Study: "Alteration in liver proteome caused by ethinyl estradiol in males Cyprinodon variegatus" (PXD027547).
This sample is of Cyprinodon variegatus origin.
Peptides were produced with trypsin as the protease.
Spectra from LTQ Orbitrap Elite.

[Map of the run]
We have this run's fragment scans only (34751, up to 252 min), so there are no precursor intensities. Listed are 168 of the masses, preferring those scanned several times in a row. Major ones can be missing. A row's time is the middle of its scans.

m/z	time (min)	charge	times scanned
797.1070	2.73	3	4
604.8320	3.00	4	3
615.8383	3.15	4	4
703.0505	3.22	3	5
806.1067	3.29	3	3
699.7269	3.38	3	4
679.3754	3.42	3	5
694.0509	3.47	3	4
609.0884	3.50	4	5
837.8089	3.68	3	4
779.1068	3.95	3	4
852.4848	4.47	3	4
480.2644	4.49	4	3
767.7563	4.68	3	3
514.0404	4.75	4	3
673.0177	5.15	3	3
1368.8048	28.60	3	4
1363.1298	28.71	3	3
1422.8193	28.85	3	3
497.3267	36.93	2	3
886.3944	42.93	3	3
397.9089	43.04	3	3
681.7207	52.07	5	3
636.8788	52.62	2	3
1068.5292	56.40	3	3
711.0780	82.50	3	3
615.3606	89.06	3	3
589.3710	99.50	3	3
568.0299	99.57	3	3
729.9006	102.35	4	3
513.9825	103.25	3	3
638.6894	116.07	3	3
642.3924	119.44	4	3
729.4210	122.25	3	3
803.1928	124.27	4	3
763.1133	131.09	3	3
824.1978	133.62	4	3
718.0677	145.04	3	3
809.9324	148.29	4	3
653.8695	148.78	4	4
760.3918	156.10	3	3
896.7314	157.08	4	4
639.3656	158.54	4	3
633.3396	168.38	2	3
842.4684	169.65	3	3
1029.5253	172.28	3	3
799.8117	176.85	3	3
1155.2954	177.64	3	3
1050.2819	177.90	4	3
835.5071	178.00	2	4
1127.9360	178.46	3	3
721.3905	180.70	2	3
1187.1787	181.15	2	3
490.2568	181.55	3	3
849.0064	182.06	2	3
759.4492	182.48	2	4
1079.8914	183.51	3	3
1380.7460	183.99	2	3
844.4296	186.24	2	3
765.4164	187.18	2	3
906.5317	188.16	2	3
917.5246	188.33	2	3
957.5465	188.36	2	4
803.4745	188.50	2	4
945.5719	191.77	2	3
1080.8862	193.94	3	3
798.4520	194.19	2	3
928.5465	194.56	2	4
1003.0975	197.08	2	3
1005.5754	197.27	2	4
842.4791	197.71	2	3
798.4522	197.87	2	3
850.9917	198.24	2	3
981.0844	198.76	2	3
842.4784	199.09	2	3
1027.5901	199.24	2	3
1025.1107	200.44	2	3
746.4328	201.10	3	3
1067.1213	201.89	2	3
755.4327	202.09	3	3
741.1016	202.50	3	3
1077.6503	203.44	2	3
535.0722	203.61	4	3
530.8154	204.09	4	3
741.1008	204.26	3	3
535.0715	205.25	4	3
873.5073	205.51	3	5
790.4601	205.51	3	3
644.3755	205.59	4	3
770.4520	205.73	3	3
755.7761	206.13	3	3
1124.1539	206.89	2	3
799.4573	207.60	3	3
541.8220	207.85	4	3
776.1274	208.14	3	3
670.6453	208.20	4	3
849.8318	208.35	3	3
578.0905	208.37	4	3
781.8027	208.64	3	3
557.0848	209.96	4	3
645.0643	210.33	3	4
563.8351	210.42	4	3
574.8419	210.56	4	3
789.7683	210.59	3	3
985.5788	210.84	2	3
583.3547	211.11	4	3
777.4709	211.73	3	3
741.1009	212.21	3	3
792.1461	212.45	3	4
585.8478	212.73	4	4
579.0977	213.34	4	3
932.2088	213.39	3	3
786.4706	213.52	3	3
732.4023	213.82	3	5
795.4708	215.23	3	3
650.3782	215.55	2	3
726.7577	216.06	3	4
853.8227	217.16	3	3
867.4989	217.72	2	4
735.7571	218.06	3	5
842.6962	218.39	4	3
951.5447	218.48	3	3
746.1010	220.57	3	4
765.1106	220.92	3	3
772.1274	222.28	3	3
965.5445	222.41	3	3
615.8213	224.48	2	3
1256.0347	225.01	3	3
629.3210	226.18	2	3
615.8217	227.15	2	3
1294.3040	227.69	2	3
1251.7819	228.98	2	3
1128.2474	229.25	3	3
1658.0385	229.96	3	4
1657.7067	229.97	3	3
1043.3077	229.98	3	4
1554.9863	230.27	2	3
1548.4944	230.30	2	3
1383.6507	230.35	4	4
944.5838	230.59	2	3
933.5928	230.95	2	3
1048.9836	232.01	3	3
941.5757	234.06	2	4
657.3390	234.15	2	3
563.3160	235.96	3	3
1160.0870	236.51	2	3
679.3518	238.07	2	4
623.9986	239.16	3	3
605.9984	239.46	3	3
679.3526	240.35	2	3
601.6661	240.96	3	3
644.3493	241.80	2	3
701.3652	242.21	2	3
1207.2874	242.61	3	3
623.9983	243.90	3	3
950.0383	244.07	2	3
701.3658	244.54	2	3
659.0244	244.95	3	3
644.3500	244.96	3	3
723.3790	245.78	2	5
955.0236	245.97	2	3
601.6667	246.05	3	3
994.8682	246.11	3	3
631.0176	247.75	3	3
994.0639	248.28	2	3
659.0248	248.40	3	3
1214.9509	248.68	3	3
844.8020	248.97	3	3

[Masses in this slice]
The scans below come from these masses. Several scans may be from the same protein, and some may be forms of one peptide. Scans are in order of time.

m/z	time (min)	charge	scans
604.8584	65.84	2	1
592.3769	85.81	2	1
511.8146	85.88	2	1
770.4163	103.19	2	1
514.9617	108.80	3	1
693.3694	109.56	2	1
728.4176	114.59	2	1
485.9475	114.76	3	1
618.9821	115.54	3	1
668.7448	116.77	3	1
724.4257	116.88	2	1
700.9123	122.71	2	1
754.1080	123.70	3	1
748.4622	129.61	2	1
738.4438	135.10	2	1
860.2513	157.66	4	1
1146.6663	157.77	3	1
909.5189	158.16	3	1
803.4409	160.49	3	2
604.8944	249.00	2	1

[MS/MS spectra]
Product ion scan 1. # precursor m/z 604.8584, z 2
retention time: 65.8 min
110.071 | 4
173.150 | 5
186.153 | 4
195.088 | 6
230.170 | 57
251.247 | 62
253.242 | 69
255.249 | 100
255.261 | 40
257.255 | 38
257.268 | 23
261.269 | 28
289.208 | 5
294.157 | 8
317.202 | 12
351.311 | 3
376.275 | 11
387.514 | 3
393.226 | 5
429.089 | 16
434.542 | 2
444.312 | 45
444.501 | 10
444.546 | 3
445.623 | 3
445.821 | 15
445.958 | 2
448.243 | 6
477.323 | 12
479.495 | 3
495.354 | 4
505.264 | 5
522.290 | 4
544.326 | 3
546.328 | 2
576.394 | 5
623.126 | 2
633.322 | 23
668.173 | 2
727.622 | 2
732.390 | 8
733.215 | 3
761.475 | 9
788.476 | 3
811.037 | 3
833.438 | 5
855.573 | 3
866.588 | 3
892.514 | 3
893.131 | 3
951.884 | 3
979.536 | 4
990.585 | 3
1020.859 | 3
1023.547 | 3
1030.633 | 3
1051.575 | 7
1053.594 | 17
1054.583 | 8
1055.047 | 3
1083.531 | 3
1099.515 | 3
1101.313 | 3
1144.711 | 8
Call: [+229.1629]-SMGQVTK[+229.1629] [90%]
Explained peaks: y1 at 376.28 | y2 at 477.32 | y3 at 576.39 | y5 at 761.48 | y6 at 892.51 | b1 at 317.20 | b2 at 448.24 | b3 at 505.26 | b4 at 633.32 | b5 at 732.39 | b6 at 833.44 | a1 at 289.21 | whole tag at 230.17

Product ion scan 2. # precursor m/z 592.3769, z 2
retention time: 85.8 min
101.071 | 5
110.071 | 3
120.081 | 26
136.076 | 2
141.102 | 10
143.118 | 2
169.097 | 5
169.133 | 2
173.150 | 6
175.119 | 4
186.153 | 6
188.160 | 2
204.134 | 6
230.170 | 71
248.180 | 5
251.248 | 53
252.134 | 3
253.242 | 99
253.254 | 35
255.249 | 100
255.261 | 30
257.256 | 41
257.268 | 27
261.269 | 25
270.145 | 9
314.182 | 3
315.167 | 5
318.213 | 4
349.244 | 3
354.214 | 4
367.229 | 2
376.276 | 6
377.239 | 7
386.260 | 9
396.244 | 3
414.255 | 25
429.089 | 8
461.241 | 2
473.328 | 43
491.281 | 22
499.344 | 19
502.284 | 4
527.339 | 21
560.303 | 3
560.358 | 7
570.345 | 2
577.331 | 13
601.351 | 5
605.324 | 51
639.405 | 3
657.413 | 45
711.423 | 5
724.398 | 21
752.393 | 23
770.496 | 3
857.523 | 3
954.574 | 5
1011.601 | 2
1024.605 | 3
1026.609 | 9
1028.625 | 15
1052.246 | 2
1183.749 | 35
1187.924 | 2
Call: [+229.1629]-PSLPSPK[+229.1629] [95%]
Explained peaks: y1 at 376.28 | y2 at 473.33 | y3 at 560.36 | y4 at 657.41 | y5 at 770.50 | y6 at 857.52 | b2 at 414.26 | b3 at 527.34 | b5 at 711.42 | y4-H2O at 639.41 | y5-NH3^2 at 377.24 | b2-H2O at 396.24 | a2 at 386.26 | a3 at 499.34 | precursor at 1183.75 | whole tag at 230.17

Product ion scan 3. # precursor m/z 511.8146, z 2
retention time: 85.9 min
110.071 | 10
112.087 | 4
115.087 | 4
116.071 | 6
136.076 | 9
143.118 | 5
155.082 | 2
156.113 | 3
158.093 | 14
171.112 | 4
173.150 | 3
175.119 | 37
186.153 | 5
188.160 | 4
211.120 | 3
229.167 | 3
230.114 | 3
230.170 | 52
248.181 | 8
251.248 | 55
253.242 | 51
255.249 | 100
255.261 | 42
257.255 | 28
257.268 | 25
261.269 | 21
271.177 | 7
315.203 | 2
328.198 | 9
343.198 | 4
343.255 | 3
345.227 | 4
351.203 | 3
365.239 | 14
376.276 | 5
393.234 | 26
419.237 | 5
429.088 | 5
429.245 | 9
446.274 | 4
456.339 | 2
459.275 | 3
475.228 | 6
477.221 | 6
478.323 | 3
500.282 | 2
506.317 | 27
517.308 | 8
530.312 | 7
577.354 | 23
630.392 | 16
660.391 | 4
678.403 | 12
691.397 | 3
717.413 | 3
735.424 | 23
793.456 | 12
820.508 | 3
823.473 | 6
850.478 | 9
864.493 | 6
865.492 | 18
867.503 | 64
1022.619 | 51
Call: [+229.1629]-YLATGLR [95%]
Explained peaks: y1 at 175.12 | y3 at 345.23 | y4 at 446.27 | y5 at 517.31 | y6 at 630.39 | b1 at 393.23 | b2 at 506.32 | b3 at 577.35 | b4 at 678.40 | b5 at 735.42 | y1-NH3 at 158.09 | y2-NH3 at 271.18 | y3-NH3 at 328.20 | y4-NH3 at 429.25 | y5-NH3 at 500.28 | b4-H2O at 660.39 | b5-H2O at 717.41 | a1 at 365.24 | a2 at 478.32 | precursor at 1022.62 | int ATG at 230.11 | int LATG at 343.20 | R-NH3 immonium at 112.09 | Y immonium at 136.08 | whole tag at 230.17

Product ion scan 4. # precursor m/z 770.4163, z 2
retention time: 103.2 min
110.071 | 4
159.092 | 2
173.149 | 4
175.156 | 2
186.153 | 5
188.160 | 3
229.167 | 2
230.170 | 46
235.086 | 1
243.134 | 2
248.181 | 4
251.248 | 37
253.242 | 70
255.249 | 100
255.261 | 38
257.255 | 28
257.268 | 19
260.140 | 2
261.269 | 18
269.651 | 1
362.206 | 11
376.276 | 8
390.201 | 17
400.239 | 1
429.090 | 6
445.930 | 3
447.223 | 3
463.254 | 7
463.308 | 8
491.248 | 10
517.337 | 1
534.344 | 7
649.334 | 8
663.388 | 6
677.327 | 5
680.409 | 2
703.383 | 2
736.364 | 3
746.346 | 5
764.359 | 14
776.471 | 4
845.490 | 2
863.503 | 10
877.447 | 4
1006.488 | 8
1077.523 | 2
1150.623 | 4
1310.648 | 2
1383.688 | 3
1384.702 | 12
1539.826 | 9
Call: [+229.1629]-C[+57.0215]TWSLEASK[+229.1629] [99%]
Explained peaks: y1 at 376.28 | y2 at 463.31 | y3 at 534.34 | y4 at 663.39 | y5 at 776.47 | y6 at 863.50 | y8 at 1150.62 | b1 at 390.20 | b2 at 491.25 | b3 at 677.33 | b4 at 764.36 | b5 at 877.45 | b6 at 1006.49 | b7 at 1077.52 | y6-H2O at 845.49 | b4-H2O at 746.35 | a1 at 362.21 | a2 at 463.25 | a3 at 649.33 | a4 at 736.36 | precursor at 1539.83 | W immonium at 159.09 | whole tag at 230.17

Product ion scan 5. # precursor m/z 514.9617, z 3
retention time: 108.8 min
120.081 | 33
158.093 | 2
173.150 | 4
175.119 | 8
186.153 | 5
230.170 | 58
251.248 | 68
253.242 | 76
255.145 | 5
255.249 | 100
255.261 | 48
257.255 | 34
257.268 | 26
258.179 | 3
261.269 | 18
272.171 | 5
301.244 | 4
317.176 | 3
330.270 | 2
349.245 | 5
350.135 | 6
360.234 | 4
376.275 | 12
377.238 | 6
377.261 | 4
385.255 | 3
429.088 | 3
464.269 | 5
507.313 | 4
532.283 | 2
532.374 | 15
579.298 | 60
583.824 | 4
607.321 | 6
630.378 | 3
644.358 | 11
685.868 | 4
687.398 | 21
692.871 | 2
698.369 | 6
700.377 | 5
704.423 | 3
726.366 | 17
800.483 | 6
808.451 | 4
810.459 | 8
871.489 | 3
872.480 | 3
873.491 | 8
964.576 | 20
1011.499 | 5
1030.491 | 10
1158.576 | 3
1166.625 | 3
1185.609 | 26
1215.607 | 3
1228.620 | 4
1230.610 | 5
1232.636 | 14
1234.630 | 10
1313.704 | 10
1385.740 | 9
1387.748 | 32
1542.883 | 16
Call: [+229.1629]-FSDFLGDRK[+229.1629] [99%]
Explained peaks: y1 at 376.28 | y2 at 532.37 | y4 at 704.42 | y6 at 964.58 | y8 at 1166.63 | y8^2 at 583.82 | b1 at 377.24 | b2 at 464.27 | b3 at 579.30 | b4 at 726.37 | b7 at 1011.50 | y2-NH3^2 at 258.18 | y3-NH3 at 630.38 | y4-NH3 at 687.40 | y5-NH3 at 800.48 | a1 at 349.25 | a4 at 698.37 | int SDF at 350.14 | F immonium at 120.08 | whole tag at 230.17

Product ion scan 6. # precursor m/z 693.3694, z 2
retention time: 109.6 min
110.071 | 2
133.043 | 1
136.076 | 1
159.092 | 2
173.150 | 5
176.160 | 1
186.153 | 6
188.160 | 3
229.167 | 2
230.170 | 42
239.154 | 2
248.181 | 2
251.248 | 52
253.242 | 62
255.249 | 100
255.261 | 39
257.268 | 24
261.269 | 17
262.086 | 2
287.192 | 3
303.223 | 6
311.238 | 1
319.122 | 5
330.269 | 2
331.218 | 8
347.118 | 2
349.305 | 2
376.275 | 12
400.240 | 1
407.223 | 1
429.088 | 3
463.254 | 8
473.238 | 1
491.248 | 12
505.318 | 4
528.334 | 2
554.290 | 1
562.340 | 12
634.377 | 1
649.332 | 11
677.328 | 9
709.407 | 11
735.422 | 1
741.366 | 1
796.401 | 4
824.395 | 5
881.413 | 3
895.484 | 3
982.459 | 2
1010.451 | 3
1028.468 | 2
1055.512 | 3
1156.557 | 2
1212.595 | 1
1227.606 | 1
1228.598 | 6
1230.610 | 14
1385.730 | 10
Call: [+229.1629]-TC[+57.0215]WFGEK[+229.1629] [99%]
Explained peaks: y1 at 376.28 | y2 at 505.32 | y3 at 562.34 | y4 at 709.41 | y5 at 895.48 | y6 at 1055.51 | b1 at 331.22 | b2 at 491.25 | b3 at 677.33 | b4 at 824.40 | b5 at 881.41 | b6 at 1010.45 | b2-H2O at 473.24 | a1 at 303.22 | a2 at 463.25 | a3 at 649.33 | a4 at 796.40 | a6 at 982.46 | precursor at 1385.73 | C(cam) immonium at 133.04 | W immonium at 159.09 | whole tag at 230.17

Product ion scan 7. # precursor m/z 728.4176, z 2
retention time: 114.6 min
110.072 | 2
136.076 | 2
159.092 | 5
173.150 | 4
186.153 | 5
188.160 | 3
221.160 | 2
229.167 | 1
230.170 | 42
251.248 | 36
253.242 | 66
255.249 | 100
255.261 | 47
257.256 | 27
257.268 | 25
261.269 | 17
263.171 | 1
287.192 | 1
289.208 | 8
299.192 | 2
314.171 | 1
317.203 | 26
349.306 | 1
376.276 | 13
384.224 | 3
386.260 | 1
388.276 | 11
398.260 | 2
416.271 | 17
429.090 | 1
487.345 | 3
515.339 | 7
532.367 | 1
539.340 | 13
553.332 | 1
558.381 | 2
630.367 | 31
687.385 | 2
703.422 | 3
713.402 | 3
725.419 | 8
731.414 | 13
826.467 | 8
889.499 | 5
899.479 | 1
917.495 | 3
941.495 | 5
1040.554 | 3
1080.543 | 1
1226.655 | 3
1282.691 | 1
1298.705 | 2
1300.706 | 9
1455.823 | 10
Call: [+229.1629]-SVVDTWYK[+229.1629] [99%]
Explained peaks: y1 at 376.28 | y2 at 539.34 | y3 at 725.42 | y4 at 826.47 | y5 at 941.50 | y6 at 1040.55 | b1 at 317.20 | b2 at 416.27 | b3 at 515.34 | b4 at 630.37 | b5 at 731.41 | b6 at 917.50 | b2-H2O at 398.26 | b5-H2O at 713.40 | b6-H2O at 899.48 | a1 at 289.21 | a2 at 388.28 | a3 at 487.35 | a5 at 703.42 | a6 at 889.50 | precursor at 1455.82 | int VVD at 314.17 | Y immonium at 136.08 | W immonium at 159.09 | whole tag at 230.17

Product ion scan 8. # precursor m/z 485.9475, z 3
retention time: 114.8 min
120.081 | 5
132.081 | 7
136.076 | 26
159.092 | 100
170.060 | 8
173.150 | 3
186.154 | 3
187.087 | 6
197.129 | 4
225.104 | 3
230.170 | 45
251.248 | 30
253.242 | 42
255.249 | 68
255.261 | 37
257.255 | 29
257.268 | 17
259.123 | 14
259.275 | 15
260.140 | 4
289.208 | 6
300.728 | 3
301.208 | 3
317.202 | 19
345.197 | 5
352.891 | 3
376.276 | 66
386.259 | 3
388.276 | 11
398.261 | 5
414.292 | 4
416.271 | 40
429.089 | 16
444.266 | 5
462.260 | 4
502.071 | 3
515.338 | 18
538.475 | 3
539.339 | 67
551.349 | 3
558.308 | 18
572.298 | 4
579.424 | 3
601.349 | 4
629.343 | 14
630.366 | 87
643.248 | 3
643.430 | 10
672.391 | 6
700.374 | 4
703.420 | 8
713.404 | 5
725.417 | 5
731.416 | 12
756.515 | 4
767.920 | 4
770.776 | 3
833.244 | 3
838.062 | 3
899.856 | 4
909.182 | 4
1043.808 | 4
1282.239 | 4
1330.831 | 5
Same neutral mass as scan 7, at another charge and at about the same time. Shared peaks include scan 7's b1, b2, b3, b4, b5, y1, y2 and y3.
Call: [+229.1629]-SVVDTWYK[+229.1629] [99%]
Explained peaks: y1 at 376.28 | y2 at 539.34 | y3 at 725.42 | b1 at 317.20 | b2 at 416.27 | b3 at 515.34 | b4 at 630.37 | b5 at 731.42 | b2-H2O at 398.26 | b5-H2O at 713.40 | a1 at 289.21 | a2 at 388.28 | a5 at 703.42 | Y immonium at 136.08 | W immonium at 159.09 | whole tag at 230.17

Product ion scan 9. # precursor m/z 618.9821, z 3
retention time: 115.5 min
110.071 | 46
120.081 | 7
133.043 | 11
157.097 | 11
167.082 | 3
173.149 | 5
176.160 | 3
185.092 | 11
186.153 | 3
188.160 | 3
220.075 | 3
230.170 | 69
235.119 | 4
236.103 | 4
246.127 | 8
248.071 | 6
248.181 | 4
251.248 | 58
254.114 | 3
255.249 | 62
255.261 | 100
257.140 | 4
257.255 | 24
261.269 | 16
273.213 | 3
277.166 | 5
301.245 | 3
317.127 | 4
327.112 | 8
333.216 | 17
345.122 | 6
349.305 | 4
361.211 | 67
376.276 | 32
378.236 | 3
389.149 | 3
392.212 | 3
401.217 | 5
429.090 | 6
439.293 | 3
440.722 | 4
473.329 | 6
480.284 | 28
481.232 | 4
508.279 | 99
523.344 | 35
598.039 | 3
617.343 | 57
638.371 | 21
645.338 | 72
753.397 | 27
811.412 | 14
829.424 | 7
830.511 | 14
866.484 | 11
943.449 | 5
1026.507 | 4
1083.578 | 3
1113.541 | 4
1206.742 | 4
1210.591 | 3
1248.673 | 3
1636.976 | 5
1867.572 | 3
Call: [+229.1629]-MFHPSC[+57.0215]LDDFK[+229.1629] [99%]
Explained peaks: y1 at 376.28 | y2 at 523.34 | y3 at 638.37 | y4 at 753.40 | y5 at 866.48 | y6 at 1026.51 | y7 at 1113.54 | y8 at 1210.59 | b1 at 361.21 | b2 at 508.28 | b3 at 645.34 | b5 at 829.42 | b5-H2O at 811.41 | a1 at 333.22 | a2 at 480.28 | a3 at 617.34 | int PS-CO at 157.10 | int PS-H2O at 167.08 | int PS at 185.09 | int SC[+57.0215]-CO at 220.08 | int HP at 235.12 | int SC[+57.0215] at 248.07 | int PSC[+57.0215]-H2O at 327.11 | int PSC[+57.0215] at 345.12 | int C[+57.0215]LD at 389.15 | H immonium at 110.07 | F immonium at 120.08 | C(cam) immonium at 133.04 | whole tag at 230.17

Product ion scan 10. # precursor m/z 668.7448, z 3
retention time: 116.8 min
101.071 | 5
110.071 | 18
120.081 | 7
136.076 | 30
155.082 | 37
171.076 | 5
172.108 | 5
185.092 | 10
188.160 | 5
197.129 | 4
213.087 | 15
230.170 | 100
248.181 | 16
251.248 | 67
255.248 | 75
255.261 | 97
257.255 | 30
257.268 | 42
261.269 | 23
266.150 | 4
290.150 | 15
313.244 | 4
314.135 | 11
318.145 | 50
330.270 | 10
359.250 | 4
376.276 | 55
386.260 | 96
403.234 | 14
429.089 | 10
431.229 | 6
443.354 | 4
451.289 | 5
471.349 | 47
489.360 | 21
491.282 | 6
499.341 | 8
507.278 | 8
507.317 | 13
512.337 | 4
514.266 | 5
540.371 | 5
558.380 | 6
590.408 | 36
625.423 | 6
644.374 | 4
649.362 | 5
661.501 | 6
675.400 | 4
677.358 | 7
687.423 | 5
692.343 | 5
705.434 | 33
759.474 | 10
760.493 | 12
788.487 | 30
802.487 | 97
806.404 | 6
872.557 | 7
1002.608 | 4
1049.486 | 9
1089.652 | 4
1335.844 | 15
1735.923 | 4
Call: IK[+229.1629]PGYLTSLPDTLK[+229.1629] [99%]
Explained peaks: y1 at 376.28 | y2 at 489.36 | y3 at 590.41 | y4 at 705.43 | y5 at 802.49 | b2 at 471.35 | b4 at 625.42 | b5 at 788.49 | b6^2 at 451.29 | b8 at 1089.65 | y1-NH3 at 359.25 | y4-H2O at 687.42 | a2 at 443.35 | a5 at 760.49 | precursor^2 at 1002.61 | int PDT at 314.14 | int PGY at 318.15 | int PGYL at 431.23 | int K[+229.1629]PG at 512.34 | int K[+229.1629]PGY at 675.40 | Y immonium at 136.08 | whole tag at 230.17

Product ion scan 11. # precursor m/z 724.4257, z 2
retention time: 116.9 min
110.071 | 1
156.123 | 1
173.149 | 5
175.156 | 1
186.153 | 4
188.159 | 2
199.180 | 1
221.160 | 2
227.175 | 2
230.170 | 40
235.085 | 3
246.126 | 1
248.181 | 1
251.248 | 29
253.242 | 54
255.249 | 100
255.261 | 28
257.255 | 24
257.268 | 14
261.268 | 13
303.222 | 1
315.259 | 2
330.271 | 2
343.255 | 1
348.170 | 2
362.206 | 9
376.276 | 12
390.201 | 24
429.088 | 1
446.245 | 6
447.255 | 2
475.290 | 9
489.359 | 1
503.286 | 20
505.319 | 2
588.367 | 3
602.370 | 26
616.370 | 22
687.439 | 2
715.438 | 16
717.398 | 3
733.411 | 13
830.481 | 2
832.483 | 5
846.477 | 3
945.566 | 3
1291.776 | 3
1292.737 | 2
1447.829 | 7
Call: [+229.1629]-C[+57.0215]IIVMPEK[+229.1629] [99%]
Explained peaks: y1 at 376.28 | y2 at 505.32 | y3 at 602.37 | y4 at 733.41 | y5 at 832.48 | y6 at 945.57 | b1 at 390.20 | b2 at 503.29 | b3 at 616.37 | b4 at 715.44 | b5 at 846.48 | a1 at 362.21 | a2 at 475.29 | a4 at 687.44 | whole tag at 230.17

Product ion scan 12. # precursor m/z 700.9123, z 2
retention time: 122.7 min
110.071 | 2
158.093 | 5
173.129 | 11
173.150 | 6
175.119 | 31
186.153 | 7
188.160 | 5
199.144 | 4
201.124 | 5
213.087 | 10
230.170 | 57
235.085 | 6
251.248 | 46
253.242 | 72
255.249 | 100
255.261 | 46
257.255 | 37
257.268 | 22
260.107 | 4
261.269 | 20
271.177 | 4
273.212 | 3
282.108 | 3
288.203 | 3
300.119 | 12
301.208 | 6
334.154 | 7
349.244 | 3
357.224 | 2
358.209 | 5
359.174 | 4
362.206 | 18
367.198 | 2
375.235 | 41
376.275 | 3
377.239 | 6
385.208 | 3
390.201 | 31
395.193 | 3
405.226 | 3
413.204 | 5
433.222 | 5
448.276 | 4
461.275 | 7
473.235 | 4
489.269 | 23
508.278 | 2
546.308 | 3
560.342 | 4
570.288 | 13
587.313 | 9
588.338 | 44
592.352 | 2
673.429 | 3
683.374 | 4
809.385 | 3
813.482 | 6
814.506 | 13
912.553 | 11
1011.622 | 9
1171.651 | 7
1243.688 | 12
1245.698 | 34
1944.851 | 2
Call: [+229.1629]-C[+57.0215]VVILPDSIR [99%]
Explained peaks: y1 at 175.12 | y2 at 288.20 | y3 at 375.24 | y5 at 587.31 | y7 at 813.48 | y8 at 912.55 | y9 at 1011.62 | b1 at 390.20 | b2 at 489.27 | b3 at 588.34 | b5 at 814.51 | y1-NH3 at 158.09 | y2-NH3 at 271.18 | y3-H2O at 357.22 | y3-NH3 at 358.21 | y4-NH3 at 473.24 | y5-NH3 at 570.29 | y6-NH3 at 683.37 | a1 at 362.21 | a2 at 461.28 | a3 at 560.34 | int PDS-H2O at 282.11 | int PDS at 300.12 | int LPDS at 413.20 | whole tag at 230.17

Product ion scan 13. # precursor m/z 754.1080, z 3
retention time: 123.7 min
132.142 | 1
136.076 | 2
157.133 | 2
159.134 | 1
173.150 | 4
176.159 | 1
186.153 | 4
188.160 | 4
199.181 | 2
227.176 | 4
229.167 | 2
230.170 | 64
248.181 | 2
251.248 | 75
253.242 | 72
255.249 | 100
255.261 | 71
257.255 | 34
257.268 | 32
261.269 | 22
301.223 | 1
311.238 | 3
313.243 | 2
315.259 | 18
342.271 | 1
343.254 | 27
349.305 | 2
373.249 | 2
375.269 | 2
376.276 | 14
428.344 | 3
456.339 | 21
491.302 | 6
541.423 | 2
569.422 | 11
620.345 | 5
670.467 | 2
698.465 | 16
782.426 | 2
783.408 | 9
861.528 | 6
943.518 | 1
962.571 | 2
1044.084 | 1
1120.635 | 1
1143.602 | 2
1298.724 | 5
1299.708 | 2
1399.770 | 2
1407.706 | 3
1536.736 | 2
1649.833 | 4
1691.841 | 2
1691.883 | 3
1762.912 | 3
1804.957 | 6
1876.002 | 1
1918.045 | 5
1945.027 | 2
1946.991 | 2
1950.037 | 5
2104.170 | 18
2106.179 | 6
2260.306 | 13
Call: [+229.1629]-LLLEYTGTK[+229.1629]YEDK[+229.1629] [99%]
Explained peaks: y1 at 376.28 | y2 at 491.30 | y3 at 620.35 | y4 at 783.41 | y7 at 1298.72 | y8 at 1399.77 | y10 at 1691.88 | y11 at 1804.96 | y12 at 1918.05 | b1 at 343.25 | b2 at 456.34 | b3 at 569.42 | b4 at 698.47 | b5 at 861.53 | b6 at 962.57 | b8 at 1120.64 | a1 at 315.26 | a2 at 428.34 | a3 at 541.42 | a4 at 670.47 | precursor at 2260.31 | Y immonium at 136.08 | whole tag at 230.17

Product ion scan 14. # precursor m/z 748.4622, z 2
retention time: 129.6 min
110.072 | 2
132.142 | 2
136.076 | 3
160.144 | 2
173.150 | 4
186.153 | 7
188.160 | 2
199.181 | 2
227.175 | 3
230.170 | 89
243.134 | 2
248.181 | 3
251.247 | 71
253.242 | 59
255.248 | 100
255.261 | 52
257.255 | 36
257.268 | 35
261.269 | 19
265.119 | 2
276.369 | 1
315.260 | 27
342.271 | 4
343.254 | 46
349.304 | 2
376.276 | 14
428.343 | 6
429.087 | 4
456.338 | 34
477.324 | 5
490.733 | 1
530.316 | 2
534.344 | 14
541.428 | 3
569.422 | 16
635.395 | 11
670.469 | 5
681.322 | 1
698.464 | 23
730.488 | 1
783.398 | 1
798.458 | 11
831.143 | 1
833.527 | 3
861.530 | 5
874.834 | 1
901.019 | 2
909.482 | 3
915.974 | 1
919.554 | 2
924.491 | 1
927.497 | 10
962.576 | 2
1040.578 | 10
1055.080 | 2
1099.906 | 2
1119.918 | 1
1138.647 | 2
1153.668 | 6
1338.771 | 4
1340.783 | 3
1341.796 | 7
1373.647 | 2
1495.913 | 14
Compared with scan 13, this peptide measures about 764.39 Da lighter. Recurring here: scan 13's b1, b2, b3, b4, b5, b6 and y1. Moved by the same mass: that scan's y7 to 534.34 (y3 here), y10 to 927.50 (y6 here), y11 to 1040.58 (y7 here), y12 to 1153.67 (y8 here).
Call: [+229.1629]-LLLEYTGTK[+229.1629] [99%]
Explained peaks: y1 at 376.28 | y2 at 477.32 | y3 at 534.34 | y4 at 635.40 | y5 at 798.46 | y6 at 927.50 | y7 at 1040.58 | y8 at 1153.67 | b1 at 343.25 | b2 at 456.34 | b3 at 569.42 | b4 at 698.46 | b5 at 861.53 | b6 at 962.58 | y6-H2O at 909.48 | a1 at 315.26 | a2 at 428.34 | a3 at 541.43 | a4 at 670.47 | precursor at 1495.91 | Y immonium at 136.08 | whole tag at 230.17

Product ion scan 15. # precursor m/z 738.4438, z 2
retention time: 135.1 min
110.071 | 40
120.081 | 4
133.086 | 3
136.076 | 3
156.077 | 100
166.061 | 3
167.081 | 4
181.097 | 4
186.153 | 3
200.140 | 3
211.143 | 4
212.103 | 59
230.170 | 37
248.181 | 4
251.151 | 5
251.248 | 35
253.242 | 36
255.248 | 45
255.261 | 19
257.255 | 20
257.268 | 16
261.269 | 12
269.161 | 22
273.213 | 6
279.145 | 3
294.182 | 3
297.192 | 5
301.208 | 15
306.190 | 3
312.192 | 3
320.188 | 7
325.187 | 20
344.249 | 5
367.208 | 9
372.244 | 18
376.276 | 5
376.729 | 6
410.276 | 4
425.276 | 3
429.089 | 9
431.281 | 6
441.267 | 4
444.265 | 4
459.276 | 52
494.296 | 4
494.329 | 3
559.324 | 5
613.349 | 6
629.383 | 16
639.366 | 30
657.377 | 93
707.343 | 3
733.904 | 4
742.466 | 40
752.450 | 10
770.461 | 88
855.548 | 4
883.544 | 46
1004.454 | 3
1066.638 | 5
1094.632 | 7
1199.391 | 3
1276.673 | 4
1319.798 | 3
Call: [+229.1629]-AASPTILPNILH [99%]
Explained peaks: y1 at 156.08 | y2 at 269.16 | b1 at 301.21 | b2 at 372.24 | b3 at 459.28 | b5 at 657.38 | b6 at 770.46 | b7 at 883.54 | b9 at 1094.63 | y2-H2O at 251.15 | b3-H2O at 441.27 | b5-H2O at 639.37 | b6-H2O at 752.45 | a1 at 273.21 | a2 at 344.25 | a3 at 431.28 | a5 at 629.38 | a6 at 742.47 | a7 at 855.55 | int LP at 211.14 | int PN at 212.10 | int PTI-H2O at 294.18 | int PTI at 312.19 | int LPN at 325.19 | int PTIL at 425.28 | H immonium at 110.07 | whole tag at 230.17

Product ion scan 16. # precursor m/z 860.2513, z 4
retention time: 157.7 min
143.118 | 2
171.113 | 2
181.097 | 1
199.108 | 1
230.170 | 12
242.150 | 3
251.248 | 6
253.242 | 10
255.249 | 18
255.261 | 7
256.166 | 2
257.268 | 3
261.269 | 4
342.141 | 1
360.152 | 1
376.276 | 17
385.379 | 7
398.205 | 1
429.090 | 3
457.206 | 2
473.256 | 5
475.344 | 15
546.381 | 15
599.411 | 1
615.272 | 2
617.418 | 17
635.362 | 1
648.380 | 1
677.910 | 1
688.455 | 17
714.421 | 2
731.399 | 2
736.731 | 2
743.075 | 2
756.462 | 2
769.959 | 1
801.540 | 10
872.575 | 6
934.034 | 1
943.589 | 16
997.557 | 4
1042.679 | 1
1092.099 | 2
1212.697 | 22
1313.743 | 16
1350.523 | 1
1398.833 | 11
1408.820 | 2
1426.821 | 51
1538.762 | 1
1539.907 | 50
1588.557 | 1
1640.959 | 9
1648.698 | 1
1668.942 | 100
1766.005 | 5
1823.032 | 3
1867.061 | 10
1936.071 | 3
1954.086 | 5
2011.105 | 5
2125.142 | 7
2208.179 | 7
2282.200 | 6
Call: [+229.1629]-AGDLK[+229.1629]PGDTIIEPTSGNTGIGLALAAAVK[+229.1629] [99%]
Explained peaks: y1 at 376.28 | y2 at 475.34 | y3 at 546.38 | y4 at 617.42 | y5 at 688.46 | y6 at 801.54 | y7 at 872.58 | y9 at 1042.68 | b3 at 473.26 | b5 at 943.59 | b8 at 1212.70 | b9 at 1313.74 | b10 at 1426.82 | b11 at 1539.91 | b12 at 1668.94 | b13 at 1766.01 | b14 at 1867.06 | b14^2 at 934.03 | b15 at 1954.09 | b16 at 2011.11 | b17 at 2125.14 | b10-H2O at 1408.82 | b15-H2O at 1936.07 | b18-H2O at 2208.18 | a10 at 1398.83 | a12 at 1640.96 | int GI-CO at 143.12 | int GI at 171.11 | int PT-H2O at 181.10 | int PT at 199.11 | int GLA at 242.15 | int ALA at 256.17 | int TSGN at 360.15 | int PTSGN at 457.21 | whole tag at 230.17

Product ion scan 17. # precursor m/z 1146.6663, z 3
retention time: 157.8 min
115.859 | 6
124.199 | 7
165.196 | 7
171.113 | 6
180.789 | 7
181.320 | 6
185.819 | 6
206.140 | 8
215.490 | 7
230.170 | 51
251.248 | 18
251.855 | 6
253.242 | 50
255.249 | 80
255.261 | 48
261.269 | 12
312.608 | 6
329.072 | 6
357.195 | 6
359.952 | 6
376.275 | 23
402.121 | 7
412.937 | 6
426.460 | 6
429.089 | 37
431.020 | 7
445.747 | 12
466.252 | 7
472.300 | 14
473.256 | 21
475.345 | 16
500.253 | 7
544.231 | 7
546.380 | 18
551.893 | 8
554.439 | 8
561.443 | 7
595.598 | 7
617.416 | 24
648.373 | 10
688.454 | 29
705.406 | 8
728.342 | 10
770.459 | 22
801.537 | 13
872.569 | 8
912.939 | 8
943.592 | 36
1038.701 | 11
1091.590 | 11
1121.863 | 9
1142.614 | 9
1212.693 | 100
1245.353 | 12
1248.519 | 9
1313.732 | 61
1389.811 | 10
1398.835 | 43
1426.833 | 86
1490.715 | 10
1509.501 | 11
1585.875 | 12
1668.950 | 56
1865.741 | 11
The same neutral mass as scan 16, at another charge and at about the same time. Recurring here: that scan's b12, y1, y2, y3, y4, y5, y6 and y7.
Call: [+229.1629]-AGDLK[+229.1629]PGDTIIEPTSGNTGIGLALAAAVK[+229.1629] [99%]
Explained peaks: y1 at 376.28 | y2 at 475.35 | y3 at 546.38 | y4 at 617.42 | y5 at 688.45 | y6 at 801.54 | y7 at 872.57 | b3 at 473.26 | b5 at 943.59 | b5^2 at 472.30 | b8 at 1212.69 | b9 at 1313.73 | b10 at 1426.83 | b11^2 at 770.46 | b12 at 1668.95 | b9-H2O^2 at 648.37 | b10-NH3^2 at 705.41 | a10 at 1398.84 | int GI at 171.11 | whole tag at 230.17

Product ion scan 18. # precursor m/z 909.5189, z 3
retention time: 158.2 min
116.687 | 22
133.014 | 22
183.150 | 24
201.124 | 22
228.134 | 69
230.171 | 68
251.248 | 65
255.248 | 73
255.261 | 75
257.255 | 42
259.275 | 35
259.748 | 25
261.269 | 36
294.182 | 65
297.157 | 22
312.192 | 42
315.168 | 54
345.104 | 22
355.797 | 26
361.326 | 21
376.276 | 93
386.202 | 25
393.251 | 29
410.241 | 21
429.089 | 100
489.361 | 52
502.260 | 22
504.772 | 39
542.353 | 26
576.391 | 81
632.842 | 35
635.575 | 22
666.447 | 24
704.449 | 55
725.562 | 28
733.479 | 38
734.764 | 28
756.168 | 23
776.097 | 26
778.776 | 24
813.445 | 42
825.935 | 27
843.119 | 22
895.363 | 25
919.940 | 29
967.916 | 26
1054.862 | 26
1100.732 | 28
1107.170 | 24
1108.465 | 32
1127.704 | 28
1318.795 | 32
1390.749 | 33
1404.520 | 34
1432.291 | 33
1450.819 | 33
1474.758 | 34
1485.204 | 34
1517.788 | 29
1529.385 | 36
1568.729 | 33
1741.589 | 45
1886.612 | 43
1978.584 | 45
Call: VQSLNLSAPLTVLPTVTC[+57.0215]QQSIK[+229.1629] [90%]
Explained peaks: y1 at 376.28 | y2 at 489.36 | y3 at 576.39 | y4 at 704.45 | y10 at 1390.75 | b2 at 228.13 | b3 at 315.17 | b8 at 813.45 | b3-H2O at 297.16 | b4-H2O at 410.24 | int PLT-H2O at 294.18 | int PLT at 312.19 | int NLSA at 386.20 | whole tag at 230.17

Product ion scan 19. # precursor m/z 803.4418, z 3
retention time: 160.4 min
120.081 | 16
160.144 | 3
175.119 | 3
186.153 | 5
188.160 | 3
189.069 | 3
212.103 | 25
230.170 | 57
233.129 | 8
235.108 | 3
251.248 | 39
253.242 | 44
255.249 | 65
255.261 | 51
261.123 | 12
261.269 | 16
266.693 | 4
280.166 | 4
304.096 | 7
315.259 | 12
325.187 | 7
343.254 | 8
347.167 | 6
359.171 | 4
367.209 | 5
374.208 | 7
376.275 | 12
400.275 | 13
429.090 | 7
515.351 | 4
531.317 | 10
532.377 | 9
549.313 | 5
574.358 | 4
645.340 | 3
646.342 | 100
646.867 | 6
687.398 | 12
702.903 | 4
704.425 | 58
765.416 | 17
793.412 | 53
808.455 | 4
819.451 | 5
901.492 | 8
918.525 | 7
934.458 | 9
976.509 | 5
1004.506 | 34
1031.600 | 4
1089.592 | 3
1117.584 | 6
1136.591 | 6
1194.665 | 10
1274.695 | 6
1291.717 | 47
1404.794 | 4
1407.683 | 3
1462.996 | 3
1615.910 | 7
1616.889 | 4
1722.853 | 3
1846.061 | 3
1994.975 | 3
Call: [+229.1629]-LGMDFPNLPYLVDGDRK[+229.1629] [99%]
Explained peaks: y1 at 376.28 | y2 at 532.38 | y2^2 at 266.69 | y4 at 704.43 | y5 at 819.45 | y6 at 918.53 | y7 at 1031.60 | y8 at 1194.67 | y9 at 1291.72 | y10 at 1404.79 | y10^2 at 702.90 | y12 at 1615.91 | y12^2 at 808.46 | b1 at 343.25 | b2 at 400.28 | b3 at 531.32 | b4 at 646.34 | b5 at 793.41 | b7 at 1004.51 | b8 at 1117.58 | y2-NH3 at 515.35 | y4-NH3 at 687.40 | y6-NH3 at 901.49 | y9-NH3 at 1274.70 | a1 at 315.26 | a5 at 765.42 | a7 at 976.51 | a8 at 1089.59 | int GM at 189.07 | int PN at 212.10 | int PY-CO at 233.13 | int PY at 261.12 | int GMD at 304.10 | int PNL at 325.19 | int FPN at 359.17 | int LPY at 374.21 | F immonium at 120.08 | whole tag at 230.17

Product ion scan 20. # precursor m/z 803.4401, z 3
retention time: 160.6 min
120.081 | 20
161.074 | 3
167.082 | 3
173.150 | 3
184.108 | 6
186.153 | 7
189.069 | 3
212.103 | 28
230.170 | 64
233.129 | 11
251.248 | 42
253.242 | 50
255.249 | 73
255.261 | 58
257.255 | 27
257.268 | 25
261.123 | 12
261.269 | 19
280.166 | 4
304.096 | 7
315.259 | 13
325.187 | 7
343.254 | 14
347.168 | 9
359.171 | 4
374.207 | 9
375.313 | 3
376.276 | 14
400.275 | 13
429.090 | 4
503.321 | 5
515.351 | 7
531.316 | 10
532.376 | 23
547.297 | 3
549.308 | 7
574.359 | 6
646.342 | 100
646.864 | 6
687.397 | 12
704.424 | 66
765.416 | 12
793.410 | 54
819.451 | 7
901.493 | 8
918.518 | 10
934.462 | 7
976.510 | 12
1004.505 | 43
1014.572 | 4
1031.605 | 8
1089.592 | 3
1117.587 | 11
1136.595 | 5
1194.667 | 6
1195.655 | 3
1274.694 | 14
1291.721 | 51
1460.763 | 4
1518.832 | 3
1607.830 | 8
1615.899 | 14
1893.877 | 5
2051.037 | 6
The same precursor as scan 19 and at about the same time. Shared peaks include that scan's y2, y4, y5, y6, y7, y8, y9 and y12.
Call: [+229.1629]-LGMDFPNLPYLVDGDRK[+229.1629] [99%]
Explained peaks: y1 at 376.28 | y2 at 532.38 | y4 at 704.42 | y5 at 819.45 | y6 at 918.52 | y7 at 1031.61 | y8 at 1194.67 | y9 at 1291.72 | y11 at 1518.83 | y12 at 1615.90 | b1 at 343.25 | b2 at 400.28 | b3 at 531.32 | b4 at 646.34 | b5 at 793.41 | b7 at 1004.51 | b8 at 1117.59 | y2-NH3 at 515.35 | y4-NH3 at 687.40 | y6-NH3 at 901.49 | y7-NH3 at 1014.57 | y9-NH3 at 1274.69 | a1 at 315.26 | a3 at 503.32 | a5 at 765.42 | a7 at 976.51 | a8 at 1089.59 | int GM-CO at 161.07 | int PN-CO at 184.11 | int GM at 189.07 | int PN at 212.10 | int PY-CO at 233.13 | int PY at 261.12 | int GMD at 304.10 | int PNL at 325.19 | int FPN at 359.17 | int LPY at 374.21 | F immonium at 120.08 | whole tag at 230.17

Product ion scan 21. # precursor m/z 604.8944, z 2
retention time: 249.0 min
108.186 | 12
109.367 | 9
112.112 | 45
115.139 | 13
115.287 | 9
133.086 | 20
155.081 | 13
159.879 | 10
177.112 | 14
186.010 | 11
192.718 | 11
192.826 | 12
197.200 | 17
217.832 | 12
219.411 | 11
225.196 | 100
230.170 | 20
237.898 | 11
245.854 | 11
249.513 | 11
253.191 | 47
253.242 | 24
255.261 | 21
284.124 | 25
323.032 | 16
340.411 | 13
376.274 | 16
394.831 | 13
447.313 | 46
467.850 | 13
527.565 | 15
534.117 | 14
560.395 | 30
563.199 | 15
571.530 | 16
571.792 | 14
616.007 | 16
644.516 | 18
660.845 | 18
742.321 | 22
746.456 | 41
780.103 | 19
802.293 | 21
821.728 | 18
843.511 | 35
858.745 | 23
Call: no peptide assigned

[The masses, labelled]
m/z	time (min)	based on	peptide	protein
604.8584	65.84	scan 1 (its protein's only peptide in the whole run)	[+229.1629]-SMGQVTK[+229.1629]	Charged multivesicular body protein 1A (A0A3Q2DEY5) (rests on one peptide)
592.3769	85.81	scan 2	[+229.1629]-PSLPSPK[+229.1629]	Cystathionine beta-synthase (A0A3Q2D3F5)
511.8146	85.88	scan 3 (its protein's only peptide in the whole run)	[+229.1629]-YLATGLR	Ubiquitin carboxyl-terminal hydrolase (A0A3Q2G4A6) (rests on one peptide)
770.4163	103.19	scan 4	[+229.1629]-C[+57.0215]TWSLEASK[+229.1629]	Cystathionine beta-synthase (A0A3Q2D3F5)
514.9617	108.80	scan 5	[+229.1629]-FSDFLGDRK[+229.1629]	glutathione transferase (A0A3Q2D4A8)
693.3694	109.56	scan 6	[+229.1629]-TC[+57.0215]WFGEK[+229.1629]	glutathione transferase (A0A3Q2D4A8)
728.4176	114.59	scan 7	[+229.1629]-SVVDTWYK[+229.1629]	Cystathionine beta-synthase (A0A3Q2D3F5)
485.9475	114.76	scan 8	[+229.1629]-SVVDTWYK[+229.1629]	Cystathionine beta-synthase (A0A3Q2D3F5)
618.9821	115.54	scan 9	[+229.1629]-MFHPSC[+57.0215]LDDFK[+229.1629]	glutathione transferase (A0A3Q2D4A8)
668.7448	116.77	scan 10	IK[+229.1629]PGYLTSLPDTLK[+229.1629]	glutathione transferase (A0A3Q2D4A8)
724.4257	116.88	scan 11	[+229.1629]-C[+57.0215]IIVMPEK[+229.1629]	Cystathionine beta-synthase (A0A3Q2D3F5)
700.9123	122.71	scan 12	[+229.1629]-C[+57.0215]VVILPDSIR	Cystathionine beta-synthase (A0A3Q2D3F5)
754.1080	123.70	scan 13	[+229.1629]-LLLEYTGTK[+229.1629]YEDK[+229.1629]	glutathione transferase (A0A3Q2D4A8)
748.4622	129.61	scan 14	[+229.1629]-LLLEYTGTK[+229.1629]	glutathione transferase (A0A3Q2D4A8)
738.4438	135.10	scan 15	[+229.1629]-AASPTILPNILH	Cystathionine beta-synthase (A0A3Q2D3F5)
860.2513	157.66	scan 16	[+229.1629]-AGDLK[+229.1629]PGDTIIEPTSGNTGIGLALAAAVK[+229.1629]	Cystathionine beta-synthase (A0A3Q2D3F5)
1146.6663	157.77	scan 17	[+229.1629]-AGDLK[+229.1629]PGDTIIEPTSGNTGIGLALAAAVK[+229.1629]	Cystathionine beta-synthase (A0A3Q2D3F5)
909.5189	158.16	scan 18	VQSLNLSAPLTVLPTVTC[+57.0215]QQSIK[+229.1629]	Cystathionine beta-synthase (A0A3Q2D3F5)
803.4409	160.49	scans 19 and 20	[+229.1629]-LGMDFPNLPYLVDGDRK[+229.1629]	glutathione transferase (A0A3Q2D4A8)
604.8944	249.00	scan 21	not assigned	-

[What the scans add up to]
- Scans 2, 4, 7, 8, 11, 12, 15, 16, 17 and 18: 8 peptides of Cystathionine beta-synthase (A0A3Q2D3F5). These scans cover residues 2-8, 76-84, 95-106, 157-185, 189-196, 342-349, 394-403 and 438-460 of its 584 residues.
- Scans 5, 6, 9, 10, 13, 14, 19 and 20: 7 peptides of glutathione transferase (A0A3Q2D4A8). These scans cover residues 19-31, 44-50, 53-69, 122-135, 137-145 and 168-178 of its 219 residues.